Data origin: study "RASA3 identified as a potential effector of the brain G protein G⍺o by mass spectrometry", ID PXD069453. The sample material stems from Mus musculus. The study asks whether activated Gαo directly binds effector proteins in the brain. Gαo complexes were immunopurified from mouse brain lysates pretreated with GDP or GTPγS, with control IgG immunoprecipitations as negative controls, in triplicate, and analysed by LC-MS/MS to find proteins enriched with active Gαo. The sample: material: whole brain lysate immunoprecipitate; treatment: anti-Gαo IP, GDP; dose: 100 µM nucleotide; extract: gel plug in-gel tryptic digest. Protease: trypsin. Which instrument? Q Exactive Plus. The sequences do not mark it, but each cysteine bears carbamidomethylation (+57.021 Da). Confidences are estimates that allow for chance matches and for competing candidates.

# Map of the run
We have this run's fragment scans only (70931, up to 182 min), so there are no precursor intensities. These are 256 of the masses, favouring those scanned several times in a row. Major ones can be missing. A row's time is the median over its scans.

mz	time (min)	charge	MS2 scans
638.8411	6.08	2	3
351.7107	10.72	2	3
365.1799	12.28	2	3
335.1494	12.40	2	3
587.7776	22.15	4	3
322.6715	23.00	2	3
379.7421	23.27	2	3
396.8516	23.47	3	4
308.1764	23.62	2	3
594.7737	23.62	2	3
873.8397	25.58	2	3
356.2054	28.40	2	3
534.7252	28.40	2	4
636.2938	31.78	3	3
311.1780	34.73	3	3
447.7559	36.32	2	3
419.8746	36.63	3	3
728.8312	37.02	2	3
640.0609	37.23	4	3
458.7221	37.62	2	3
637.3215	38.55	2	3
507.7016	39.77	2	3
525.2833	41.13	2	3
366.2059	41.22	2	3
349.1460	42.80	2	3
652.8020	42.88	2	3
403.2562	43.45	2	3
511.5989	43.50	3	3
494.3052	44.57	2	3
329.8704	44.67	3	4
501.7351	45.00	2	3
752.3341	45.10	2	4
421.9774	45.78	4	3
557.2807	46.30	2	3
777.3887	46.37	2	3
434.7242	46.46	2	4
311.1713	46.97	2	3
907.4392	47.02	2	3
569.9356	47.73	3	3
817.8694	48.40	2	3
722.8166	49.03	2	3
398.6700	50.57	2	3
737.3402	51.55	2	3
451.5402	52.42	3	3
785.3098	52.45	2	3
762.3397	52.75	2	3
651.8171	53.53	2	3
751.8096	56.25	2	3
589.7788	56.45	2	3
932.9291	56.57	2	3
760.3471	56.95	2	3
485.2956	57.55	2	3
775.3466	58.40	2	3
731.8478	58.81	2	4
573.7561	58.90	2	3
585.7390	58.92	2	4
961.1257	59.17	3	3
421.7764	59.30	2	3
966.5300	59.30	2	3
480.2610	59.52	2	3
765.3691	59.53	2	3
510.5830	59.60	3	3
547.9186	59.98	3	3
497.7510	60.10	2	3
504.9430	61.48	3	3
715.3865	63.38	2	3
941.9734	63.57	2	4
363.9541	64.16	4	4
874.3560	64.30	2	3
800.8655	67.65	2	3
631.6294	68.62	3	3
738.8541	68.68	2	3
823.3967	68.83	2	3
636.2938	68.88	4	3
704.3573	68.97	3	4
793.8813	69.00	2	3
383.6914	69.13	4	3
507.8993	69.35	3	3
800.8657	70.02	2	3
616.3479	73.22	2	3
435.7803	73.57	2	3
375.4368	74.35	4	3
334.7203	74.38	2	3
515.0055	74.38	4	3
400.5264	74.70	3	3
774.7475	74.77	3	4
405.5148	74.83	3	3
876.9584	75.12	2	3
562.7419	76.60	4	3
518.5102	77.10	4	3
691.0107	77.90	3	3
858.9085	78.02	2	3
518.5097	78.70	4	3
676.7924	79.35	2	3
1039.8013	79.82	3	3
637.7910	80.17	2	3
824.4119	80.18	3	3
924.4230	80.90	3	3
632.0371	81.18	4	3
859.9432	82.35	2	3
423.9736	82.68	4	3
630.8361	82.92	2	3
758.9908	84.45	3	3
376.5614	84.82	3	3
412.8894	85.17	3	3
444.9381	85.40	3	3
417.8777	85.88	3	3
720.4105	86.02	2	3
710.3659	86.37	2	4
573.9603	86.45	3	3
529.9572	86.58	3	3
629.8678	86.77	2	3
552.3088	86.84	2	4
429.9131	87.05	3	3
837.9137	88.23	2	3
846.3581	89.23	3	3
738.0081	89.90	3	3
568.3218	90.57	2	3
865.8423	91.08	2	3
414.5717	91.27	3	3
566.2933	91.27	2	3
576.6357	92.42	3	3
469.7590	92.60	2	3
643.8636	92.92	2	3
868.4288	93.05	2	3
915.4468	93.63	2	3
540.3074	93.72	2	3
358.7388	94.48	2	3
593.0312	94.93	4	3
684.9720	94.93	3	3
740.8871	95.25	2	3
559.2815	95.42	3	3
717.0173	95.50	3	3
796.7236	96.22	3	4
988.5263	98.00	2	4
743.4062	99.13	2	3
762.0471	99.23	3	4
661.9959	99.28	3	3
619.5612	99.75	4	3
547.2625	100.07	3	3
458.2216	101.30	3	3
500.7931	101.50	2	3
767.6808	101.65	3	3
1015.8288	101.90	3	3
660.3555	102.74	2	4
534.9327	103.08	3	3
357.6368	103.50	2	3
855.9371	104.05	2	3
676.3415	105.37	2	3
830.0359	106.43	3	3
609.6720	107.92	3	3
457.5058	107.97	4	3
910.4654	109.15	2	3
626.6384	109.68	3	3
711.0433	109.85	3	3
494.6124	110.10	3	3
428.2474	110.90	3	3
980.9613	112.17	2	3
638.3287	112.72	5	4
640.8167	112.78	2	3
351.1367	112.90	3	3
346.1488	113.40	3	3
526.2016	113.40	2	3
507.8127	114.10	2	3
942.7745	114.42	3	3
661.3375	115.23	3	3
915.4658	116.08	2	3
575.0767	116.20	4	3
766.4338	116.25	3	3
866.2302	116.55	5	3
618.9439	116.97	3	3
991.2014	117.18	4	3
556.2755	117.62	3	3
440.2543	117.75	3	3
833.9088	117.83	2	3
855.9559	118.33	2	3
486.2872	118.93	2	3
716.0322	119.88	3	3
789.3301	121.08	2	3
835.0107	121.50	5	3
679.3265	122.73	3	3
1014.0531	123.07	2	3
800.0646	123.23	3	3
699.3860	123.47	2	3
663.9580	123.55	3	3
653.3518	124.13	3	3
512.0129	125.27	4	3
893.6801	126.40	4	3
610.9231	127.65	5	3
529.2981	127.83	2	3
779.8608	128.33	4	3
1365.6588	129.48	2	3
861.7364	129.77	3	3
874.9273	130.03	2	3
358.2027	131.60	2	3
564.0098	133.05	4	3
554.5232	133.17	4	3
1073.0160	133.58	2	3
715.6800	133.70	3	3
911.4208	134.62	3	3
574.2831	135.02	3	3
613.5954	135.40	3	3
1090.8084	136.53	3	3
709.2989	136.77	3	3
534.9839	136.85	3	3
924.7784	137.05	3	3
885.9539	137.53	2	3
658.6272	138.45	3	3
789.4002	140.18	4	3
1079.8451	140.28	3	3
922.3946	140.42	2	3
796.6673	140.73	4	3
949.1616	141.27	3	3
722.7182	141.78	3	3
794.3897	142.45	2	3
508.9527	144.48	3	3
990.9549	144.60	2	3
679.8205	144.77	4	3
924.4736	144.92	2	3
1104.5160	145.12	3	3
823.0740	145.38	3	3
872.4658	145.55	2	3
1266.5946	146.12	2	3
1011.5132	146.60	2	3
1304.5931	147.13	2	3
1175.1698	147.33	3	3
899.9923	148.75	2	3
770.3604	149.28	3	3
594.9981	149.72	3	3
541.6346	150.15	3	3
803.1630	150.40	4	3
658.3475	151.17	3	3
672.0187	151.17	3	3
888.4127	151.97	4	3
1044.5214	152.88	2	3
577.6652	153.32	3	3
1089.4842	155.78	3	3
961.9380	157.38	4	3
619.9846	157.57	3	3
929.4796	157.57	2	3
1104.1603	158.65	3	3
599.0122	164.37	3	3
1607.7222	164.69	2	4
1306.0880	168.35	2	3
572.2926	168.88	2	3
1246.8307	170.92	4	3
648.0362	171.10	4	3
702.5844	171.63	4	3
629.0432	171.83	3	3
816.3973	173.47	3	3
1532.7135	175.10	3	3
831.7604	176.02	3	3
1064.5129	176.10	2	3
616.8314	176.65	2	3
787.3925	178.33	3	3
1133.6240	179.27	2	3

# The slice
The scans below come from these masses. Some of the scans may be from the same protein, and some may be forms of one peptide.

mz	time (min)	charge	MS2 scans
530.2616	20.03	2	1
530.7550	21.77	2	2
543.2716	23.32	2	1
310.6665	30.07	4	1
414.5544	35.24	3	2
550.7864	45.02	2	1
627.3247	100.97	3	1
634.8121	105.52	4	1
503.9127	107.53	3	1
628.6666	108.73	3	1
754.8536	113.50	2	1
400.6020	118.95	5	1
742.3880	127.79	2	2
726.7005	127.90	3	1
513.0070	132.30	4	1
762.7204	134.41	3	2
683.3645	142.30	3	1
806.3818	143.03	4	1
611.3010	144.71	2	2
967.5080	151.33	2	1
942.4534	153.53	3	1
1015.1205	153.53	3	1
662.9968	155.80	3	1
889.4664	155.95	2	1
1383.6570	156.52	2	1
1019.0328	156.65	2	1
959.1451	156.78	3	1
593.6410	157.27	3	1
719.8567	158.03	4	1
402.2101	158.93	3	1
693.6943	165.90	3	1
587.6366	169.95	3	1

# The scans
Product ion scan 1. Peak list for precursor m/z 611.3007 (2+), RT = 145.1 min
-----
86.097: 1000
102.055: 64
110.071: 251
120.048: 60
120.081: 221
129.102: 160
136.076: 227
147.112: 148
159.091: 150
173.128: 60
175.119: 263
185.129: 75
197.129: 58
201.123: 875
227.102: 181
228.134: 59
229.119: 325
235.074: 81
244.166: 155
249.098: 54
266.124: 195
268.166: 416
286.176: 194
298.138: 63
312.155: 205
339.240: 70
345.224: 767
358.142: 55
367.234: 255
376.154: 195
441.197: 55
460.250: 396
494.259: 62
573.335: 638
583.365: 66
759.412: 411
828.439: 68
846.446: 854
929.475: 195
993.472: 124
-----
Candidate: DLM[Oxidation]SWIN[Deamidated]GIR
Conf.: 99%
From: Spectrin alpha chain, non-erythrocytic 1 (Sptan1, P16546)
Ion assignments:
ion	m/z
imm(L/I)	86.097
a2	201.123
y7	846.446
y3	345.224
y5	573.335
y6	759.412
y4	460.250
b2	229.119
y1	175.119
b3-CH4SO	312.155
b3	376.154
imm(W)	159.091
y8	993.472
internal-M[Oxidation]S	235.074
y7-H2O	828.439
b3-H2O	358.142

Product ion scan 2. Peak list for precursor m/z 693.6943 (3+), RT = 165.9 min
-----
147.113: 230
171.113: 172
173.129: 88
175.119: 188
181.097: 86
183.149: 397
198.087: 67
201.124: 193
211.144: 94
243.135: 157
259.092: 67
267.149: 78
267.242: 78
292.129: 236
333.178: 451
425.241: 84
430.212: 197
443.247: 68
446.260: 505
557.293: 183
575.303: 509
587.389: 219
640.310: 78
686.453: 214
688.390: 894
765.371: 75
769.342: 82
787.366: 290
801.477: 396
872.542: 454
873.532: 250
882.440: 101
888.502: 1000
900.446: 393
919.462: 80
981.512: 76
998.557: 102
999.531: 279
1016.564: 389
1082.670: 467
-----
Candidate: [Delta:H(2)C(2)]-M[Oxidation]KQVEELYQSLLELGEK
Conf.: 55%
Lower-ranked matches: something unlisted [45%]
From: Spectrin alpha chain, non-erythrocytic 1 (Sptan1, P16546), if the peptide is right
Ion assignments:
ion	m/z
y8	888.502
y6	688.390
y5	575.303
y4	446.260
y3	333.178
y7	801.477
b7	900.446
y9	1016.564
b6	787.366
y9-NH3	999.531
internal-YQ	292.129
y1	147.113
b3	430.212
internal-SL	201.124
y5-H2O	557.293
internal-LG	171.113
internal-EL	243.135
y9-H2O	998.557
b7-H2O	882.440
internal-SL-CO	173.129
b5-H2O	640.310
internal-SLLE	443.247
internal-EE	259.092

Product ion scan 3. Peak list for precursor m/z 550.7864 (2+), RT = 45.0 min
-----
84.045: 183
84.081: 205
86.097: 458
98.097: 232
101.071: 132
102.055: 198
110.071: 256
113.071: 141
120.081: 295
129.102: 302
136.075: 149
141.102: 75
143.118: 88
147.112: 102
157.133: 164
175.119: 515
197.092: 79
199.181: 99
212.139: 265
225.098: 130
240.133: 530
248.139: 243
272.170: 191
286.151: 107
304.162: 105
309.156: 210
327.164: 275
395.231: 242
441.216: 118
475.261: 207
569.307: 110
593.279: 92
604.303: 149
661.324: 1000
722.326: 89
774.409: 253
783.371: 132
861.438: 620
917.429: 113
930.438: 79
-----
Candidate: [Delta:H(2)C(2)]-VNSLGETAQR
Conf.: 85%
Lower-ranked matches: something unlisted [15%]
From: Spectrin alpha chain, non-erythrocytic 1 (Sptan1, P16546)
Ion assignments:
ion	m/z
y6	661.324
y8	861.438
b2	240.133
y1	175.119
imm(L/I)	86.097
b3	327.164
a2	212.139
y7	774.409
a1	98.097
b3-H2O	309.156
y4	475.261
imm(E)	102.055
imm(E-H2O)	84.045
y5	604.303
imm(Q)	101.071
y2-NH3	286.151

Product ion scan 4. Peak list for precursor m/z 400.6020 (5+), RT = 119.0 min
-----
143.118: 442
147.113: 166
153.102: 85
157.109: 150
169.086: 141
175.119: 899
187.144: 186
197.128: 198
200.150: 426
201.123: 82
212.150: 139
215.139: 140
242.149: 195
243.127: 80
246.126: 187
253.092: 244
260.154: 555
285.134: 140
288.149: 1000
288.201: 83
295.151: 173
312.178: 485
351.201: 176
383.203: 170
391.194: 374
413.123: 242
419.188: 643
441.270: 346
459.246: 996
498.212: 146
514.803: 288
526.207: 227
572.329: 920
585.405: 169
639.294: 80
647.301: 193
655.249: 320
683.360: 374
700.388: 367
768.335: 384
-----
Candidate: RMMLDHCLELQLFHR
Conf.: 99%
From: Spectrin alpha chain, non-erythrocytic 1 (Sptan1, P16546)
Ion assignments:
ion	m/z
b2	288.149
y3	459.246
y4	572.329
y1	175.119
b3	419.188
a2	260.154
y2	312.178
a3	391.194
y5-NH3	683.360
y5	700.388
internal-DH	253.092
internal-DHC	413.123
internal-LDHC	526.207
internal-LQ	242.149
b5	647.301
y2-NH3	295.151
y1-H2O	157.109
internal-FH	285.134

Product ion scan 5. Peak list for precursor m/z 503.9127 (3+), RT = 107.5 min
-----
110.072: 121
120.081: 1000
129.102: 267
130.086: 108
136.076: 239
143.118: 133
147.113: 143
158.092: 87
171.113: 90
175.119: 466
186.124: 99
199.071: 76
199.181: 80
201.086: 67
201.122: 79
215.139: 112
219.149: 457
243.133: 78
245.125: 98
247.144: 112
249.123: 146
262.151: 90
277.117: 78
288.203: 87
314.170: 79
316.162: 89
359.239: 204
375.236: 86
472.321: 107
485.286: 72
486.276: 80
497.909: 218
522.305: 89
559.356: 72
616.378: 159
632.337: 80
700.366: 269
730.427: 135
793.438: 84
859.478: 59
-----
Candidate: ENLLEEQGSIALR and a calcium ion in place of two protons (+37.947 Da), position not fixed by the fragments
Conf.: 90%
From: Spectrin alpha chain, non-erythrocytic 1 (Sptan1, P16546)
Ion assignments:
ion	m/z
y1	175.119
precursor-H2O 3+	497.909
y3	359.239
y6	616.378
y4	472.321
y1-NH3	158.092
y2	288.203
y5	559.356

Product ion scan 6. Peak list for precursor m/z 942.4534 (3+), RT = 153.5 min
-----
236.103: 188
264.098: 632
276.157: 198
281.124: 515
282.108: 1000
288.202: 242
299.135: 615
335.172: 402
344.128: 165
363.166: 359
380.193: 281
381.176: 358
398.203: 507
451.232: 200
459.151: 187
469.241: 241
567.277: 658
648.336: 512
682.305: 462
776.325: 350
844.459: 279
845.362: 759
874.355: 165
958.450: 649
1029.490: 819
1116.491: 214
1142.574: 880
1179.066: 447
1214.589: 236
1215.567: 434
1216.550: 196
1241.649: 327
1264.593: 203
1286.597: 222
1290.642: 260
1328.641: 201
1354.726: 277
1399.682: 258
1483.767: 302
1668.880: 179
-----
Candidate: [Acetyl]-QQVAPMDDETGKELVLALYDYQEK
Conf.: 35%
Lower-ranked matches: something unlisted [65%]
From: Spectrin alpha chain, non-erythrocytic 1 (Sptan1, P16546), if the peptide is right
Ion assignments:
ion	m/z
b2-NH3	282.108
y9	1142.574
y8	1029.490
y6	845.362
y4	567.277
y7	958.450
b2	299.135
b2-H2O	281.124
b3	398.203
y5	682.305
y20 2+	1179.066
b3-NH3	381.176
y10	1241.649
y12	1483.767
b3-H2O	380.193
y11	1354.726
b4	469.241
y21 2+	1214.589
b4-H2O	451.232
y2	276.157
internal-PMDD	459.151
y14	1668.880
internal-PMD	344.128

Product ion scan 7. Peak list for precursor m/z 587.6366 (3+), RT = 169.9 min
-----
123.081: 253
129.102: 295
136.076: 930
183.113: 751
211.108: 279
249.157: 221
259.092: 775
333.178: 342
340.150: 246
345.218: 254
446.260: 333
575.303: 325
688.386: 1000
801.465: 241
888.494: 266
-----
Candidate: [Gln->pyro-Glu]-QVEELYQSLLELGEK
Conf.: 99%
From: Spectrin alpha chain, non-erythrocytic 1 (Sptan1, P16546)
Ion assignments:
ion	m/z
y6	688.386
imm(Y)	136.076
internal-EE	259.092
a2	183.113
y3	333.178
y4	446.260
y5	575.303
y1-H2O	129.102
b2	211.108
y8	888.494
b3	340.150
y7	801.465

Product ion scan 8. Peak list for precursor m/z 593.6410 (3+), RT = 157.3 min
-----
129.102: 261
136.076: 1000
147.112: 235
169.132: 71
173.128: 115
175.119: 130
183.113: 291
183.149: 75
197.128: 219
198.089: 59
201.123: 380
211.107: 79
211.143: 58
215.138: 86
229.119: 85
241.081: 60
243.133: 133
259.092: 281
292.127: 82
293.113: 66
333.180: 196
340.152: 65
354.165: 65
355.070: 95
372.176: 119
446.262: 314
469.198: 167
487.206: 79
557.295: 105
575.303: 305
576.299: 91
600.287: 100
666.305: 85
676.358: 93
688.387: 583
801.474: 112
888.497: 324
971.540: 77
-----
Compared with scan 7, this peptide measures about 18.01 Da heavier. Recurring here: that scan's y3, y4, y5, y6, y7 and y8. Shifted by that mass: that scan's b2 to 229.119.
Candidate: Q[Deamidated]VEELYQSLLELGEK
Conf.: 99%
From: Spectrin alpha chain, non-erythrocytic 1 (Sptan1, P16546)
Ion assignments:
ion	m/z
imm(Y)	136.076
y6	688.387
a2	201.123
y8	888.497
y4	446.262
y5	575.303
internal-EE	259.092
y1-H2O	129.102
y1	147.112
y3	333.180
b4-H2O	469.198
internal-EL	243.133
internal-EEL	372.176
y7	801.474
y5-H2O	557.295
b5	600.287
internal-EL-CO	215.138
b2	229.119
internal-YQ	292.127
b2-H2O	211.107
b4	487.206
b3-H2O	340.152
internal-EEL-H2O	354.165
internal-EE-H2O	241.081

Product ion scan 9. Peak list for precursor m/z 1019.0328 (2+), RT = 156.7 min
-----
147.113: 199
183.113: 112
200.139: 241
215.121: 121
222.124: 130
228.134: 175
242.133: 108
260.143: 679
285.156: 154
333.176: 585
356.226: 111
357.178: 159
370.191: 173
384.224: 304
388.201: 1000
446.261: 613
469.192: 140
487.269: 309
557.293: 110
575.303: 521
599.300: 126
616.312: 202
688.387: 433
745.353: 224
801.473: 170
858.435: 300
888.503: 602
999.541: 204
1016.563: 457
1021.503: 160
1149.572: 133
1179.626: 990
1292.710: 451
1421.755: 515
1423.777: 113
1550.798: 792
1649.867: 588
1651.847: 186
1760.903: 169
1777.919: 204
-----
Relative to scan 8, this peptide measures about 258.15 Da heavier. Shared peaks include scan 8's y1, y3, y4, y5, y6, y7 and y8. Shifted by that mass: scan 8's b2 to 487.269 (b4 here), b4 to 745.353 (b6 here), b5 to 858.435 (b7 here).
Candidate: MKQVEELYQSLLELGEK
Conf.: 99%
From: Spectrin alpha chain, non-erythrocytic 1 (Sptan1, P16546)
Ion assignments:
ion	m/z
b3	388.201
y10	1179.626
y13	1550.798
b2	260.143
y4	446.261
y8	888.503
y14	1649.867
y3	333.176
y5	575.303
y12	1421.755
y9	1016.563
y11	1292.710
y6	688.387
b4	487.269
b7	858.435
internal-QV-CO	200.139
b6	745.353
y15	1777.919
y9-NH3	999.541
b5	616.312
y1	147.113
internal-QV	228.134
b3-H2O	370.191
y7	801.473
y15-NH3	1760.903
b8	1021.503
internal-QVE	357.178
y5-H2O	557.293
b2-H2O	242.133

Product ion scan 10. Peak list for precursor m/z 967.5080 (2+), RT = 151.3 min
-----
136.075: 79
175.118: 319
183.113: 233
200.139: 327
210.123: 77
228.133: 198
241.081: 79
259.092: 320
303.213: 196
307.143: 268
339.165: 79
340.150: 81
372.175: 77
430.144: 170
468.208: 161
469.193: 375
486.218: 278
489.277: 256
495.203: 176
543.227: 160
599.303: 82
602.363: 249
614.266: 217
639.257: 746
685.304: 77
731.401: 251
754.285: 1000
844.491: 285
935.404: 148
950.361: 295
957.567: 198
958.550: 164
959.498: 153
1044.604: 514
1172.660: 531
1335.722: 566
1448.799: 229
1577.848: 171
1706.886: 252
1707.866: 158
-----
Candidate: QVEELYQSLLELGEKR
Conf.: 90%
From: Spectrin alpha chain, non-erythrocytic 1 (Sptan1, P16546)
Ion assignments:
ion	m/z
y11	1335.722
y10	1172.660
y9	1044.604
b4-NH3	469.193
a2	200.139
internal-EE	259.092
y1	175.118
y7	844.491
b4	486.218
y4	489.277
y14	1706.886
y6	731.401
y5	602.363
y12	1448.799
y8	957.567
b2	228.133
y2	303.213
y13	1577.848
b4-H2O	468.208
b5	599.303
b3-NH3	340.150
internal-EE-H2O	241.081
b3-H2O	339.165
imm(Y)	136.075
b2-H2O	210.123
internal-EEL	372.175

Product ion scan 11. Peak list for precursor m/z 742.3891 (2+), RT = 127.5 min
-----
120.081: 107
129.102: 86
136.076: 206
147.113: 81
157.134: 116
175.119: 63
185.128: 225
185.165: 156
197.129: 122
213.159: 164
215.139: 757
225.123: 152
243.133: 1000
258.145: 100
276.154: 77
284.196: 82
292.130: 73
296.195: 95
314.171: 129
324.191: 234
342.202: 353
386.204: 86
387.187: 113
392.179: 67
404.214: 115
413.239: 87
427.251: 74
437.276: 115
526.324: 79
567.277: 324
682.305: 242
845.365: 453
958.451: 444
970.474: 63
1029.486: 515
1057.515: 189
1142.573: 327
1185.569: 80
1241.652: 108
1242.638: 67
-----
Candidate: ELVLALYDYQEK
Conf.: 99%
From: Spectrin alpha chain, non-erythrocytic 1 (Sptan1, P16546)
Ion assignments:
ion	m/z
b2	243.133
a2	215.139
y8	1029.486
y6	845.365
y7	958.451
b3	342.202
y9	1142.573
y4	567.277
y5	682.305
b3-H2O	324.191
internal-LA	185.128
imm(Y)	136.076
internal-LV	213.159
internal-LV-CO	185.165
b2-H2O	225.123
internal-LA-CO	157.134
y3	404.214
b4-H2O	437.276
y3-NH3	387.187
y10	1241.652
y2-H2O	258.145
y3-H2O	386.204
y1-H2O	129.102
internal-VLA	284.196
y1	147.113
b5	526.324
y2	276.154
internal-YQ	292.130
internal-LYD	392.179

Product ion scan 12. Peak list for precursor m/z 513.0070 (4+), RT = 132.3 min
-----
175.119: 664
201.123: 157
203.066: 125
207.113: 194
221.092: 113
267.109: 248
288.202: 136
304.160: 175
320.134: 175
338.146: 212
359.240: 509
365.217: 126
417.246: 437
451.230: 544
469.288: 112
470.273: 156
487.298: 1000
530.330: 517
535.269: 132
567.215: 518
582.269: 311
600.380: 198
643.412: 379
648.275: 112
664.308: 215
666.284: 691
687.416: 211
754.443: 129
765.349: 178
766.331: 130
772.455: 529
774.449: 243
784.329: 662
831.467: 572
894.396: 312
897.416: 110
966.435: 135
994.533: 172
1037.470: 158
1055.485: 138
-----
Candidate: HEALMSDLSAYGSSIQALR
Conf.: 99%
From: Spectrin alpha chain, non-erythrocytic 1 (Sptan1, P16546)
Ion assignments:
ion	m/z
y4	487.298
y1	175.119
b7	784.329
y8	831.467
b4	451.230
y3	359.240
b5	582.269
b2	267.109
y7	774.449
b3	338.146
y6	687.416
y5	600.380
b3-H2O	320.134
y9	994.533
b10-H2O	1037.470
internal-LS	201.123
y4-NH3	470.273
b10	1055.485
y2	288.202
b9-H2O	966.435
internal-SD	203.066
internal-YG	221.092
y4-H2O	469.288
b8	897.416

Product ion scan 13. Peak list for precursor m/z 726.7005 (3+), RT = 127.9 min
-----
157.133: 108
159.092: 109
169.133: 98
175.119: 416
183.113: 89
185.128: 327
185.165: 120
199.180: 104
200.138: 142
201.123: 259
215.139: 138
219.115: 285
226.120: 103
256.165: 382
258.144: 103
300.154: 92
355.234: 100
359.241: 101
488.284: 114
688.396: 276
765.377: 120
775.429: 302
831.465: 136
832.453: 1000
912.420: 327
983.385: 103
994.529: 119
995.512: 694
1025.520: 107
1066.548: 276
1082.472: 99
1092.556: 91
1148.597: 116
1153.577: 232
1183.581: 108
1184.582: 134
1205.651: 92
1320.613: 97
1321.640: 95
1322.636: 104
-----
Candidate: KHEALMSDLSAYGSSIQ[Deamidated]ALR
Conf.: 98%
From: Spectrin alpha chain, non-erythrocytic 1 (Sptan1, P16546)
Ion assignments:
ion	m/z
y8	832.453
y9	995.512
y1	175.119
b8	912.420
internal-AL	185.128
y7	775.429
y6	688.396
y10	1066.548
internal-LS	201.123
y11	1153.577
b11 isotope	1184.582
y4	488.284
b11	1183.581
internal-AL-CO	157.133
b9	1025.520
y3	359.241
internal-LS-H2O	183.113

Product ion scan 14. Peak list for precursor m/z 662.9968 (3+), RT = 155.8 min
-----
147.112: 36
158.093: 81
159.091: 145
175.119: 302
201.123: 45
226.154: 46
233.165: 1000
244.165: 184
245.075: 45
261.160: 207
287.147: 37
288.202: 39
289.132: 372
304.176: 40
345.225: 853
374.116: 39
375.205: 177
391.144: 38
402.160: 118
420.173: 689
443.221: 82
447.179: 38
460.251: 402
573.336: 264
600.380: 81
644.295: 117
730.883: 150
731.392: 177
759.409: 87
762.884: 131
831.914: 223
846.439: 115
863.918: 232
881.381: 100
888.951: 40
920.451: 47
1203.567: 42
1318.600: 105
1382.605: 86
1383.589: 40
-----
Against scan 1, the neutral mass is about 765.38 Da heavier. The peaks in common include scan 1's y1, y3, y4, y5, y6 and y7.
Candidate: FLSDFRDLM[Oxidation]SWIN[Deamidated]GIR
Conf.: 99%
From: Spectrin alpha chain, non-erythrocytic 1 (Sptan1, P16546)
Ion assignments:
ion	m/z
a2	233.165
y3	345.225
y4	460.251
y1	175.119
y5	573.336
y14 2+	863.918
y14-CH4SO 2+	831.914
b2	261.160
y12-CH4SO 2+	730.883
imm(W)	159.091
y12 2+	762.884
y7	846.439
y6	759.409
y4-NH3	443.221
y1-NH3	158.093
y15 2+	920.451
internal-LS	201.123
y10-H2O	1203.567
internal-FR	304.176
y2	288.202

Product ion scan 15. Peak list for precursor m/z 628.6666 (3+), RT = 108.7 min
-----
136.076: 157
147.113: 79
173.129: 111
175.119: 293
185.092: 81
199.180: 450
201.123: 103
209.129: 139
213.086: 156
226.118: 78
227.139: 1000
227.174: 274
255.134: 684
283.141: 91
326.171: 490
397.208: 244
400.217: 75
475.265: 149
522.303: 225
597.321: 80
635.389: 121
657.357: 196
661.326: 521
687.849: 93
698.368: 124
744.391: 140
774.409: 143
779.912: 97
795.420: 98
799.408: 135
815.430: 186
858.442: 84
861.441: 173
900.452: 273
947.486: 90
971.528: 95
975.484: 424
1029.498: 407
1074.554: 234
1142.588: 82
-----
Relative to scan 3, this peptide measures about 783.42 Da heavier. Shared peaks include that scan's y1, y4, y6, y7 and y8.
Candidate: [Delta:H(2)C(2)]-DLAALGDKVNSLGETAQR
Conf.: 85%
Lower-ranked matches: something unlisted [15%]
From: Spectrin alpha chain, non-erythrocytic 1 (Sptan1, P16546)
Ion assignments:
ion	m/z
a2	227.139
b2	255.134
y6	661.326
b3	326.171
y9	975.484
y1	175.119
b4	397.208
y10	1074.554
y16 2+	815.430
y8	861.441
y4	475.265
y7	774.409
y14 2+	744.391
internal-SL-CO	173.129
internal-SL	201.123
y15 2+	779.912
y13 2+	687.849
internal-GDKV	400.217

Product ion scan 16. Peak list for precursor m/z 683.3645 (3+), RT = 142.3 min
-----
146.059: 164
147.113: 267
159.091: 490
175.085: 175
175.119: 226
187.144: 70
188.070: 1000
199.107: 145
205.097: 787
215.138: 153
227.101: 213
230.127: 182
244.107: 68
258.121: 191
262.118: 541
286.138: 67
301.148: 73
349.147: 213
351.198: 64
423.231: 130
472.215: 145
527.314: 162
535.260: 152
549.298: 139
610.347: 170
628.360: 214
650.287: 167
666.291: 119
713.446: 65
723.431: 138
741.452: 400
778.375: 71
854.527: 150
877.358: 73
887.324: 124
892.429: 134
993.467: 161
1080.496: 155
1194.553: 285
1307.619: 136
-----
Candidate: KGDILTLLNSTNKDW[Oxidation]WK
Conf.: 35%
Lower-ranked matches: KGDILTLLNSTNKDWW[Oxidation]K [35%]; something unlisted [30%]
From: Spectrin alpha chain, non-erythrocytic 1 (Sptan1, P16546), if the peptide is right
Ion assignments, assuming the first:
ion	m/z
imm(W)	159.091
b7	741.452
y9	1194.553
y1	147.113
b6	628.360
b6-H2O	610.347
y4	650.287
b5	527.314
y7	993.467
y8	1080.496
internal-LT	215.138
y3	535.260
b8	854.527
b4-NH3 2+	199.107
b7-H2O	723.431
y10	1307.619
y6	892.429
b3	301.148
y5	778.375
internal-LT-CO	187.144
internal-GDI	286.138
a7	713.446

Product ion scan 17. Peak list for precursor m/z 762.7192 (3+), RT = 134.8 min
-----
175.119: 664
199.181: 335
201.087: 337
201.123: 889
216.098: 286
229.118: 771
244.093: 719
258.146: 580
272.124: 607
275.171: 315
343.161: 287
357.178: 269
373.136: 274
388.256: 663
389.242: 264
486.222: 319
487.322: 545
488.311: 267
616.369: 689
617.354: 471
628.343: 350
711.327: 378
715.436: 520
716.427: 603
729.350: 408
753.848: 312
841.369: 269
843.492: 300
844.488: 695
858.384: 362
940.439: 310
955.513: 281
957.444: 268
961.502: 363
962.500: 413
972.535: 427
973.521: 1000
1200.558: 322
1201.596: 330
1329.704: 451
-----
Candidate: EAALTNEEVGADLEQ[Deamidated]VEVLQK
Conf.: 55%
Lower-ranked matches: EAALTNEEVGADLEQVEVLQK via the M+1 peak [40%]
From: Spectrin alpha chain, non-erythrocytic 1 (Sptan1, P16546)
Ion assignments, assuming the first:
ion	m/z
y8	973.521
internal-EV-CO	201.123
internal-EV	229.118
internal-NE	244.093
y7	844.488
y5	616.369
y3	388.256
b3	272.124
y2-NH3	258.146
y4	487.322
y6	715.436
y12	1329.704
b7	729.350
b7-H2O	711.327
b8	858.384
b2	201.087
y2	275.171
b9-NH3	940.439
internal-VGAD	343.161
internal-TN	216.098
y8-H2O	955.513
internal-NEE	373.136
internal-EVGA	357.178
b8-NH3	841.369
b9	957.444

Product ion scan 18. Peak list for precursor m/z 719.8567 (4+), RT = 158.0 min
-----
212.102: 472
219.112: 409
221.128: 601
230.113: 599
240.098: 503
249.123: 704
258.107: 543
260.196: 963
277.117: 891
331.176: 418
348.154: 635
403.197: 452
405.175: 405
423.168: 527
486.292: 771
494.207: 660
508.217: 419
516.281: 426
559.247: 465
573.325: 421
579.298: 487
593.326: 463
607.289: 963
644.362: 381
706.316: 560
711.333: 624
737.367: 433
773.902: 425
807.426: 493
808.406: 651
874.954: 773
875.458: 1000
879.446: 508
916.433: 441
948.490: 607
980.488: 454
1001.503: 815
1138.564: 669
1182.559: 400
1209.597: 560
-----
Candidate: AGTFQAFEQFGQQLLAHGHYASPEIK via the M+1 peak
Conf.: 40%
Lower-ranked matches: AGTFQ[Deamidated]AFEQFGQQLLAHGHYASPEIK [30%]; AGTFQAFEQ[Deamidated]FGQQLLAHGHYASPEIK [15%]; something unlisted [15%]
From: Spectrin alpha chain, non-erythrocytic 1 (Sptan1, P16546)
Ion assignments, assuming the first:
ion	m/z
y16 2+ isotope	875.458
y2	260.196
y9	1001.503
y16 2+	874.954
y4	486.292
y10	1138.564
internal-AFE	348.154
y17 2+	948.490
b3	230.113
b7-NH3	706.316
y11	1209.597
y7	807.426
b3-H2O	212.102
b6-NH3	559.247
y14-NH3 2+	773.902
y5	573.325
internal-FEQ	405.175
y6	644.362

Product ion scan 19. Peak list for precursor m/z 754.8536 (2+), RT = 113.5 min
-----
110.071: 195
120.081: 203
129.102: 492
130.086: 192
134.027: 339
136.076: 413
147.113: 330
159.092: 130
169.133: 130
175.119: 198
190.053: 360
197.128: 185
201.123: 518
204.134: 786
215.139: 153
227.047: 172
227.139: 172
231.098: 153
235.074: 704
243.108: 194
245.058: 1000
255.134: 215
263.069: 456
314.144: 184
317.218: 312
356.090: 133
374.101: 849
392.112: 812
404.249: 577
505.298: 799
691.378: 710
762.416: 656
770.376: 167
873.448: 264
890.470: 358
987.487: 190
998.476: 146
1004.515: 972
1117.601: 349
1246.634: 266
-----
Candidate: no confident match

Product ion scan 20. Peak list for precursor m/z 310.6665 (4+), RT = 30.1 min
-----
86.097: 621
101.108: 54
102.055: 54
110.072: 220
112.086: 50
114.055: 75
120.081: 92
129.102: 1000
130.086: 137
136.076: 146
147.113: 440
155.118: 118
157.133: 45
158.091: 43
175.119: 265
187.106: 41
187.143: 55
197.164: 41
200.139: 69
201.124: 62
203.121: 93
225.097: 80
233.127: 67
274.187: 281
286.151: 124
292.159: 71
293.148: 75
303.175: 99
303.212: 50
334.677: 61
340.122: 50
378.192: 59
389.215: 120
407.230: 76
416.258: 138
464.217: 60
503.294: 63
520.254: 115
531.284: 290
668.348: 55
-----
Candidate: AKLGDSHDLQR
Conf.: 99%
From: Spectrin alpha chain, non-erythrocytic 1 (Sptan1, P16546)
Ion assignments:
ion	m/z
imm(L/I)	86.097
y4	531.284
y1	175.119
imm(H)	110.072
y3	416.258
y2-NH3	286.151
y2	303.175
b2	200.139
y5 2+	334.677
y8 2+	464.217
y6 2+	378.192
y5	668.348
imm(K)	101.108
internal-DSH	340.122
imm(R-NH3)	112.086
y1-NH3	158.091

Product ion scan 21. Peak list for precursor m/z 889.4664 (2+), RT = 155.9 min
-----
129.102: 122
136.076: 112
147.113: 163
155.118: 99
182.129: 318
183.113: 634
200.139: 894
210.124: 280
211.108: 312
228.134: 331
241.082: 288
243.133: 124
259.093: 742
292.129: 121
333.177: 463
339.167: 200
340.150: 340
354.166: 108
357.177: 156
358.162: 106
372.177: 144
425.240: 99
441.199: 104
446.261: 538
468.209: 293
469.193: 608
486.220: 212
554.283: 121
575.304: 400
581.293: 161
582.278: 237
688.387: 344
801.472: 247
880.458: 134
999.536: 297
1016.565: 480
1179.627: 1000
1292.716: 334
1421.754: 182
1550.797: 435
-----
Compared with scan 8, the neutral mass is about 0.98 Da lighter. The peaks in common include scan 8's y1, y3, y4, y5, y6 and y7. Shifted by that mass: scan 8's b2 to 228.134, b4 to 486.220.
Candidate: QVEELYQSLLELGEK
Conf.: 99%
From: Spectrin alpha chain, non-erythrocytic 1 (Sptan1, P16546)
Ion assignments:
ion	m/z
y10	1179.627
a2	200.139
internal-EE	259.093
b4-NH3	469.193
y4	446.261
y9	1016.565
y3	333.177
y13	1550.797
y5	575.304
y6	688.387
b3-NH3	340.150
y11	1292.716
b2	228.134
b2-NH3	211.108
y9-NH3	999.536
b4-H2O	468.209
internal-EE-H2O	241.082
b2-H2O	210.124
y7	801.472
b5-NH3	582.278
b4	486.220
b3-H2O	339.167
y12	1421.754
y1	147.113
b5-H2O	581.293
b3	357.177
internal-EEL	372.177
precursor-H2O 2+	880.458
internal-EL	243.133
y1-H2O	129.102
internal-YQ	292.129
imm(Y)	136.076
internal-EEL-H2O	354.166
internal-VEE	358.162

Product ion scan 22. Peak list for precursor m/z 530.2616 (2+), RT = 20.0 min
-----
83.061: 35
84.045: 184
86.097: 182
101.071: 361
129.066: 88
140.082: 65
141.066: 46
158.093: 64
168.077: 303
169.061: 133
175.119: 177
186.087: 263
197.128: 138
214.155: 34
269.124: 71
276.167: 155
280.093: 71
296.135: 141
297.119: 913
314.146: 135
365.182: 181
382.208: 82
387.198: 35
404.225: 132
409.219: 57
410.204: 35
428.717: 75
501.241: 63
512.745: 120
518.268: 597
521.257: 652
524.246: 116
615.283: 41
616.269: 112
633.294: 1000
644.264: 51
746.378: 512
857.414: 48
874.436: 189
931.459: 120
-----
Candidate: QGQIDNQTR
Conf.: 99%
From: Spectrin alpha chain, non-erythrocytic 1 (Sptan1, P16546)
Ion assignments:
ion	m/z
y5	633.294
b3-NH3	297.119
precursor-H2O 2+	521.257
y4	518.268
y6	746.378
a1	101.071
b2-H2O	168.077
b2	186.087
y7	874.436
imm(Q-NH3)	84.045
imm(L/I)	86.097
y6-NH3 2+	365.182
y1	175.119
y2	276.167
b3-H2O	296.135
b3	314.146
b2-NH3	169.061
y3	404.225
y8	931.459
b5-H2O	524.246
y5-NH3	616.269
y7-H2O 2+	428.717
a2	158.093
y4-NH3	501.241
b4-H2O	409.219
y7-NH3	857.414
y5-H2O	615.283
y3-NH3	387.198
b4-NH3	410.204

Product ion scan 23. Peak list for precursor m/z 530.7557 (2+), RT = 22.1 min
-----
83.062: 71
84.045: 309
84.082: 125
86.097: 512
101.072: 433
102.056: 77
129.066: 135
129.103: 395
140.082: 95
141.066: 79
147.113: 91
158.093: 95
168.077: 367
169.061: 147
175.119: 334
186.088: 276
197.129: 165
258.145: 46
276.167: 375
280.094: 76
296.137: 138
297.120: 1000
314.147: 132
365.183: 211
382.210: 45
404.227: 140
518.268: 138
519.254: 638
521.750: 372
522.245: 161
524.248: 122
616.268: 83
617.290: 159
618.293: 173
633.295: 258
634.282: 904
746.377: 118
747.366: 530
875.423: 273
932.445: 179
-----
Against scan 22, the neutral mass is about 0.99 Da heavier. Shared peaks include scan 22's b2, b3, y1, y2 and y3. Moved by the same mass: that scan's y4 to 519.254, y5 to 634.282, y6 to 747.366, y7 to 875.423, y8 to 932.445.
Candidate: QGQIDN[Deamidated]QTR
Conf.: 90%
Lower-ranked matches: QGQIDNQ[Deamidated]TR [5%]
From: Spectrin alpha chain, non-erythrocytic 1 (Sptan1, P16546)
Ion assignments, assuming the first:
ion	m/z
b3-NH3	297.120
y5	634.282
y4	519.254
y6	747.366
imm(L/I)	86.097
a1	101.072
y2	276.167
precursor-H2O 2+	521.750
b2-H2O	168.077
y1	175.119
imm(Q-NH3)	84.045
b2	186.088
y7	875.423
y6-H2O 2+	365.183
y8	932.445
precursor-NH3 2+	522.245
b2-NH3	169.061
y3	404.227
b3-H2O	296.137
b3	314.147
b5-H2O	524.248
a2	158.093
y5-H2O	616.268

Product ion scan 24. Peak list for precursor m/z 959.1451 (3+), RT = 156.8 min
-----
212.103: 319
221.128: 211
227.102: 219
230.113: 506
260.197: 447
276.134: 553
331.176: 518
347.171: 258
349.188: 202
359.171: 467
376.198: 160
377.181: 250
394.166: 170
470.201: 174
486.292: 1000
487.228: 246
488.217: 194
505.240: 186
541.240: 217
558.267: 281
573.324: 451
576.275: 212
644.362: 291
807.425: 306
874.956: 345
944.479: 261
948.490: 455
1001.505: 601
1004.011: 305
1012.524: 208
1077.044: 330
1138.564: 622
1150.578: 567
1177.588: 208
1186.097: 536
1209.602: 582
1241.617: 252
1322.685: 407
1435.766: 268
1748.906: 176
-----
Candidate: AGTFQAFEQFGQQLLAHGHYASPEIK
Conf.: 99%
From: Spectrin alpha chain, non-erythrocytic 1 (Sptan1, P16546)
Ion assignments:
ion	m/z
y4	486.292
y10	1138.564
y9	1001.505
y11	1209.602
y20 2+	1150.578
internal-FQ	276.134
y21 2+	1186.097
b3	230.113
b4-H2O	359.171
y17 2+	948.490
y5	573.324
y2	260.197
y12	1322.685
y16 2+	874.956
y19 2+	1077.044
b3-H2O	212.103
y7	807.425
y18-NH3 2+	1004.011
y6	644.362
b6-H2O	558.267
y13	1435.766
y8	944.479
internal-FQA	347.171
y22-NH3 2+	1241.617
b4	377.181
b5-H2O	487.228
internal-PE	227.102
b6	576.275
y18 2+	1012.524
y21-NH3 2+	1177.588
a4	349.188
b5-NH3	488.217
b5	505.240
y16	1748.906

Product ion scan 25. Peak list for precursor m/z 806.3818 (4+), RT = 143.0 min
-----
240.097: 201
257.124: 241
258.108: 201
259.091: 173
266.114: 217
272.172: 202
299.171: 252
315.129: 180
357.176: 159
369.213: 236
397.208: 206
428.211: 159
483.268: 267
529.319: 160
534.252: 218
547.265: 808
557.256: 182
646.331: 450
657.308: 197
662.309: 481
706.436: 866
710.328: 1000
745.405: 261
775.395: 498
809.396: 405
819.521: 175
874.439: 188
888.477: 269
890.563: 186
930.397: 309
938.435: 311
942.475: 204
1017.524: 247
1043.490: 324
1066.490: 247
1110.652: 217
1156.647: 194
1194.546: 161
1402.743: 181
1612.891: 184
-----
Candidate: VAEDLESEGLMAEEVQAVQQQEVYGAM[Oxidation]PR
Conf.: 90%
From: Spectrin alpha chain, non-erythrocytic 1 (Sptan1, P16546)
Ion assignments:
ion	m/z
y6	710.328
y5	547.265
y6-CH4SO	646.331
y7	809.396
b10	1043.490
y8	938.435
b9	930.397
y5-CH4SO	483.268
internal-VQA	299.171
y9	1066.490
y2	272.172
b6	657.308
y8-CH4SO	874.439
y10	1194.546
internal-EVQA	428.211
internal-EVQ	357.176

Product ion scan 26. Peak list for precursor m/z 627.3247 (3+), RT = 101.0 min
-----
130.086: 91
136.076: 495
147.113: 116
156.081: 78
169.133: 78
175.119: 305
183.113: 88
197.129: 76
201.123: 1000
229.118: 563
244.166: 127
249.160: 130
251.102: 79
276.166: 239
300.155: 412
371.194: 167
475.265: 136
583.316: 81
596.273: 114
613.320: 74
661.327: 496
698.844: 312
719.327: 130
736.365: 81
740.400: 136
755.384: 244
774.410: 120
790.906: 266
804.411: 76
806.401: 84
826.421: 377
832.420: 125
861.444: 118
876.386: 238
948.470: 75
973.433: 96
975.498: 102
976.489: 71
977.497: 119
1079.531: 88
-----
Against scan 15, the neutral mass is about 4.03 Da lighter. The peaks in common include scan 15's y1, y4, y6, y7 and y8.
Candidate: DLAALGDKVNSLGETAQR + a sodium ion in place of a proton (+21.982 Da) (site open)
Conf.: 90%
From: Spectrin alpha chain, non-erythrocytic 1 (Sptan1, P16546)
Ion assignments:
ion	m/z
a2	201.123
b2	229.118
y6	661.327
b3	300.155
y16 2+	826.421
y13 2+	698.844
y1	175.119
y15 2+	790.906
y14 2+	755.384
b4	371.194
y4	475.265
y7	774.410
y8	861.444
b8	806.401

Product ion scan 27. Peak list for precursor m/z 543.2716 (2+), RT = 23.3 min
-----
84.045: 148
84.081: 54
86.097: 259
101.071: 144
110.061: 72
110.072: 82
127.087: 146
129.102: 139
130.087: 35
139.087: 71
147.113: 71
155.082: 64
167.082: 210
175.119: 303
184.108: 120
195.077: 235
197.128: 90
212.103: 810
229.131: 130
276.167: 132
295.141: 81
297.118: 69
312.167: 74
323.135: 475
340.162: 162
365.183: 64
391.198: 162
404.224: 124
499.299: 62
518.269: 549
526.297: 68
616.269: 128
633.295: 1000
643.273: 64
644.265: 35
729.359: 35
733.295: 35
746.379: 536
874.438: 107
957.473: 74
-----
Relative to scan 22, the neutral mass is about 26.02 Da heavier. The peaks in common include that scan's y1, y2, y3, y4, y5, y6 and y7. Moved by the same mass: scan 22's b2 to 212.103, b3 to 340.162.
Candidate: [Delta:H(2)C(2)]-QGQIDNQTR
Conf.: 85%
Lower-ranked matches: something unlisted [15%]
From: Spectrin alpha chain, non-erythrocytic 1 (Sptan1, P16546)
Ion assignments:
ion	m/z
y5	633.295
b2	212.103
y4	518.269
y6	746.379
b3-NH3	323.135
y1	175.119
imm(L/I)	86.097
b2-NH3	195.077
b3	340.162
imm(Q-NH3)	84.045
a1	127.087
imm(Q)	101.071
y2	276.167
y5-NH3	616.269
y3	404.224
a2	184.108
y7	874.438
a3	312.167
y6-NH3 2+	365.183
b1	155.082
y6-NH3	729.359

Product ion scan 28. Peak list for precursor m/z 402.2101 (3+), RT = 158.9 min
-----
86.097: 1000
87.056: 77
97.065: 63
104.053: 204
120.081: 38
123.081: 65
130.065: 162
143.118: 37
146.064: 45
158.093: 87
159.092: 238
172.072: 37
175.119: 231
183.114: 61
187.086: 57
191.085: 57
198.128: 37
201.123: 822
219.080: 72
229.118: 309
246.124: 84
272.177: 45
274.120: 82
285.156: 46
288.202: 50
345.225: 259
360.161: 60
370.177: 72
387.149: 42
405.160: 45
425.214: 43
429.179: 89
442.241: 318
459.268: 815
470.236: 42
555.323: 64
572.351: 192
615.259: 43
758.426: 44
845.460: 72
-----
Relative to scan 1, the neutral mass is about 16.98 Da lighter. Shared peaks include that scan's b2, y1 and y3.
Candidate: DLMSWINGIR
Conf.: 99%
From: Spectrin alpha chain, non-erythrocytic 1 (Sptan1, P16546)
Ion assignments:
ion	m/z
imm(L/I)	86.097
a2	201.123
y4	459.268
y4-NH3	442.241
b2	229.118
y3	345.225
imm(W)	159.092
y1	175.119
imm(M)	104.053
y5	572.351
b4-H2O	429.179
y1-NH3	158.093
internal-SW-CO	246.124
internal-SW	274.120
imm(N)	87.056
internal-MS	219.080
y7	845.460
y5-NH3	555.323
b3	360.161
internal-MS-CO	191.085
y2	288.202
internal-ING	285.156
internal-MSW	405.160
y6	758.426
b5-H2O	615.259
internal-MSW-H2O	387.149
internal-NG	172.072

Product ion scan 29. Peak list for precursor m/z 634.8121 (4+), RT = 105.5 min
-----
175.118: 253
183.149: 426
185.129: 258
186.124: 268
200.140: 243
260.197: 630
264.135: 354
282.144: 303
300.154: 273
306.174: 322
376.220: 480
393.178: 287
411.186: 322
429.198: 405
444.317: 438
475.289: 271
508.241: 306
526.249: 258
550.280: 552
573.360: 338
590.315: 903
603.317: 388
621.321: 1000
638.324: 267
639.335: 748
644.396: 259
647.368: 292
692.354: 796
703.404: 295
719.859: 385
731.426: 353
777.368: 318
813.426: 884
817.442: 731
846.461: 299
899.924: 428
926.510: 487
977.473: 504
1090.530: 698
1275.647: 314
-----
Candidate: [Acetyl]-EKEPIVGSTDYGKDEDSAEALLK
Conf.: 85%
Lower-ranked matches: something unlisted [15%]
From: Spectrin alpha chain, non-erythrocytic 1 (Sptan1, P16546)
Ion assignments:
ion	m/z
b5-H2O	621.321
b5	639.335
y10	1090.530
y2	260.197
y4	444.317
y17 2+	899.924
b3	429.198
y13 2+	719.859
y7	731.426
y5	573.360
b3-H2O	411.186
y14 2+	777.368
y12	1275.647
b4-H2O	508.241
b2-H2O	282.144
y8	846.461
b2	300.154
internal-GK	186.124
y12 2+	638.324
y6	644.396
internal-AL	185.129
b4	526.249

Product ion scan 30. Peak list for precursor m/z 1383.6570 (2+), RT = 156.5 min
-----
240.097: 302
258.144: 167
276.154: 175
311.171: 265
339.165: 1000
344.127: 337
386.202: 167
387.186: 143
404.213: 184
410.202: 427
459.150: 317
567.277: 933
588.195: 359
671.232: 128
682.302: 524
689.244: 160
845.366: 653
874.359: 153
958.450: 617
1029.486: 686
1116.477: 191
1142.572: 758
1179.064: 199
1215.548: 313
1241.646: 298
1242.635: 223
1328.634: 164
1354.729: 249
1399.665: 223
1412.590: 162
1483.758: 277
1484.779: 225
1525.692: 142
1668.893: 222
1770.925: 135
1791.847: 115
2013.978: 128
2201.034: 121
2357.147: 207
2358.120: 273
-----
Against scan 11, this peptide measures about 1282.54 Da heavier. Shared peaks include that scan's y3, y4, y5, y6, y7, y8, y9 and y10. Shifted by that mass: that scan's b2 to 1525.692 (b14 here).
Candidate: [Gln->pyro-Glu]-QQVAPMDDETGKELVLALYDYQEK
Conf.: 99%
From: Spectrin alpha chain, non-erythrocytic 1 (Sptan1, P16546)
Ion assignments:
ion	m/z
b3	339.165
y4	567.277
y9	1142.572
y8	1029.486
y6	845.366
y7	958.450
y5	682.302
b4	410.202
internal-PMDDE	588.195
internal-PMD	344.127
internal-PMDD	459.150
b2	240.097
y10	1241.646
y12	1483.758
a3	311.171
y11	1354.729
y14	1668.893
y20 2+	1179.064
y3	404.213
y2	276.154
y3-H2O	386.202
y2-H2O	258.144
b13	1412.590
internal-PMDDET	689.244
y3-NH3	387.186
b14	1525.692
y17	2013.978
b17-NH3	1791.847

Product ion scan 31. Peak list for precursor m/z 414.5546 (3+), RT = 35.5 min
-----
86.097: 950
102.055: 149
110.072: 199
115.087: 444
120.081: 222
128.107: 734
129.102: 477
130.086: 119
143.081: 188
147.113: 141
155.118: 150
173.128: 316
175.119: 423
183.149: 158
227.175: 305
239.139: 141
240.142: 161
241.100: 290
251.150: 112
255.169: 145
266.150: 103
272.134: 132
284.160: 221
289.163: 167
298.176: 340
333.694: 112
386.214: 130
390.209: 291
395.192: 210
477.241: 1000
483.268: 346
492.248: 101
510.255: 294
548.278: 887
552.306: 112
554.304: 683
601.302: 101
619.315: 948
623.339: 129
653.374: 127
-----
Candidate: [Delta:H(2)C(2)]-EKEPIAASTNR
Conf.: 85%
Lower-ranked matches: something unlisted [15%]
From: Spectrin alpha chain, non-erythrocytic 1 (Sptan1, P16546)
Ion assignments:
ion	m/z
y4	477.241
imm(L/I)	86.097
y6	619.315
y5	548.278
internal-AA-CO	115.087
y1	175.119
b4	510.255
y3	390.209
b2	284.160
b3-H2O	395.192
internal-AA	143.081
y2	289.163
imm(E)	102.055
y2-NH3	272.134
b5	623.339
b2-H2O	266.150
y6-H2O	601.302
b4-H2O	492.248

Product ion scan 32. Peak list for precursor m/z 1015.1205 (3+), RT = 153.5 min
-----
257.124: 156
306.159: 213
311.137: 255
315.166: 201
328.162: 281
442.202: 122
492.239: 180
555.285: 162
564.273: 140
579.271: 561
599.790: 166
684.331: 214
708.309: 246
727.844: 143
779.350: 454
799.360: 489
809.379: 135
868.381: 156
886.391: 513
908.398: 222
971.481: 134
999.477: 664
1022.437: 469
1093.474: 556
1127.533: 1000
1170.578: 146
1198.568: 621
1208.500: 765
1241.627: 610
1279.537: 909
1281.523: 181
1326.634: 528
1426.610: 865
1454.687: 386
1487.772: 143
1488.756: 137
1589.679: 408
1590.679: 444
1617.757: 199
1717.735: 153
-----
Candidate: [Acetyl]-RQDLEDSLQAQQYFADANEAESWMR
Conf.: 70%
Lower-ranked matches: something unlisted [30%]
From: Spectrin alpha chain, non-erythrocytic 1 (Sptan1, P16546), if the peptide is right
Ion assignments:
ion	m/z
b9	1127.533
y11	1279.537
y12	1426.610
y10	1208.500
b8	999.477
b10	1198.568
y4	579.271
y9	1093.474
b11	1326.634
b7	886.391
b6	799.360
y8	1022.437
y6	779.350
y13 isotope	1590.679
y13	1589.679
b12	1454.687
internal-QAQ	328.162
internal-YF	311.137
y5	708.309
y7	908.398
b5	684.331
y2	306.159
b13	1617.757
y3	492.239
b10 2+	599.790
b4	555.285
internal-QQ	257.124
b7-H2O	868.381
y14	1717.735
a10	1170.578
b12 2+	727.844
b9 2+	564.273
b13 2+	809.379
a8	971.481
b3	442.202

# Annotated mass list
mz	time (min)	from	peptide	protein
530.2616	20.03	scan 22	QGQIDNQTR	Sptan1
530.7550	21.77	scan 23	QGQIDN[Deamidated]QTR (site uncertain)	Sptan1
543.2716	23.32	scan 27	[Delta:H(2)C(2)]-QGQIDNQTR	Sptan1
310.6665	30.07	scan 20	AKLGDSHDLQR	Sptan1
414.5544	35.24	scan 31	[Delta:H(2)C(2)]-EKEPIAASTNR	Sptan1
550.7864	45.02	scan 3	[Delta:H(2)C(2)]-VNSLGETAQR	Sptan1
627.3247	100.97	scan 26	DLAALGDKVNSLGETAQR and a sodium ion in place of a proton (+21.982 Da), position not fixed by the fragments	Sptan1
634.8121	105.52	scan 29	[Acetyl]-EKEPIVGSTDYGKDEDSAEALLK	Sptan1
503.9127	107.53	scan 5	ENLLEEQGSIALR + a calcium ion in place of two protons (+37.947 Da) (site open)	Sptan1
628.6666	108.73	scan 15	[Delta:H(2)C(2)]-DLAALGDKVNSLGETAQR	Sptan1
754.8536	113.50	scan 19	unassigned	-
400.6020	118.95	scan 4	RMMLDHCLELQLFHR	Sptan1
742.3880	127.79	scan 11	ELVLALYDYQEK	Sptan1
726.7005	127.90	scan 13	KHEALMSDLSAYGSSIQ[Deamidated]ALR	Sptan1
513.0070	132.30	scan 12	HEALMSDLSAYGSSIQALR	Sptan1
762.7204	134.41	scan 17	EAALTNEEVGADLEQ[Deamidated]VEVLQK (uncertain)	Sptan1
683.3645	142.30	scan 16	KGDILTLLNSTNKDW[Oxidation]WK (only a guess)	Sptan1, if the peptide is right
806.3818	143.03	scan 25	VAEDLESEGLMAEEVQAVQQQEVYGAM[Oxidation]PR	Sptan1
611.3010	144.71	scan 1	DLM[Oxidation]SWIN[Deamidated]GIR	Sptan1
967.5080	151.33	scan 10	QVEELYQSLLELGEKR	Sptan1
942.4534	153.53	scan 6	[Acetyl]-QQVAPMDDETGKELVLALYDYQEK (only a guess)	Sptan1, if the peptide is right
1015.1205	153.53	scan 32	[Acetyl]-RQDLEDSLQAQQYFADANEAESWMR (uncertain)	Sptan1, if the peptide is right
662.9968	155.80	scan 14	FLSDFRDLM[Oxidation]SWIN[Deamidated]GIR	Sptan1
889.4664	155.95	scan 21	QVEELYQSLLELGEK	Sptan1
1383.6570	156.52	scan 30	[Gln->pyro-Glu]-QQVAPMDDETGKELVLALYDYQEK	Sptan1
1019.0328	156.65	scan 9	MKQVEELYQSLLELGEK	Sptan1
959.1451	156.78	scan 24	AGTFQAFEQFGQQLLAHGHYASPEIK	Sptan1
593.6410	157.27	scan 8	Q[Deamidated]VEELYQSLLELGEK	Sptan1
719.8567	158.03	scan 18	AGTFQAFEQFGQQLLAHGHYASPEIK via the M+1 peak (modification uncertain)	Sptan1
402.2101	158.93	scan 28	DLMSWINGIR	Sptan1
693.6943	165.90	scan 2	[Delta:H(2)C(2)]-M[Oxidation]KQVEELYQSLLELGEK (uncertain)	Sptan1, if the peptide is right
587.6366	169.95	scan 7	[Gln->pyro-Glu]-QVEELYQSLLELGEK	Sptan1

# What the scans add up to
- Scans 1, 3, 4, 5, 7, 8, 9, 10, 11, 12, 13, 14, 15, 17, 18, 20, 21, 22, 23, 24, 25, 26, 27, 28, 29, 30 and 31: 20 peptides of Spectrin alpha chain, non-erythrocytic 1 (Sptan1, P16546). These scans cover residues 802-812, 908-950, 958-981, 1033-1054, 1066-1083, 1111-1131, 1153-1181, 1281-1298, 1333-1359, 1392-1417 and 1438-1452 of its 2472 residues. Scans 2, 6, 16 and 32 may belong here too.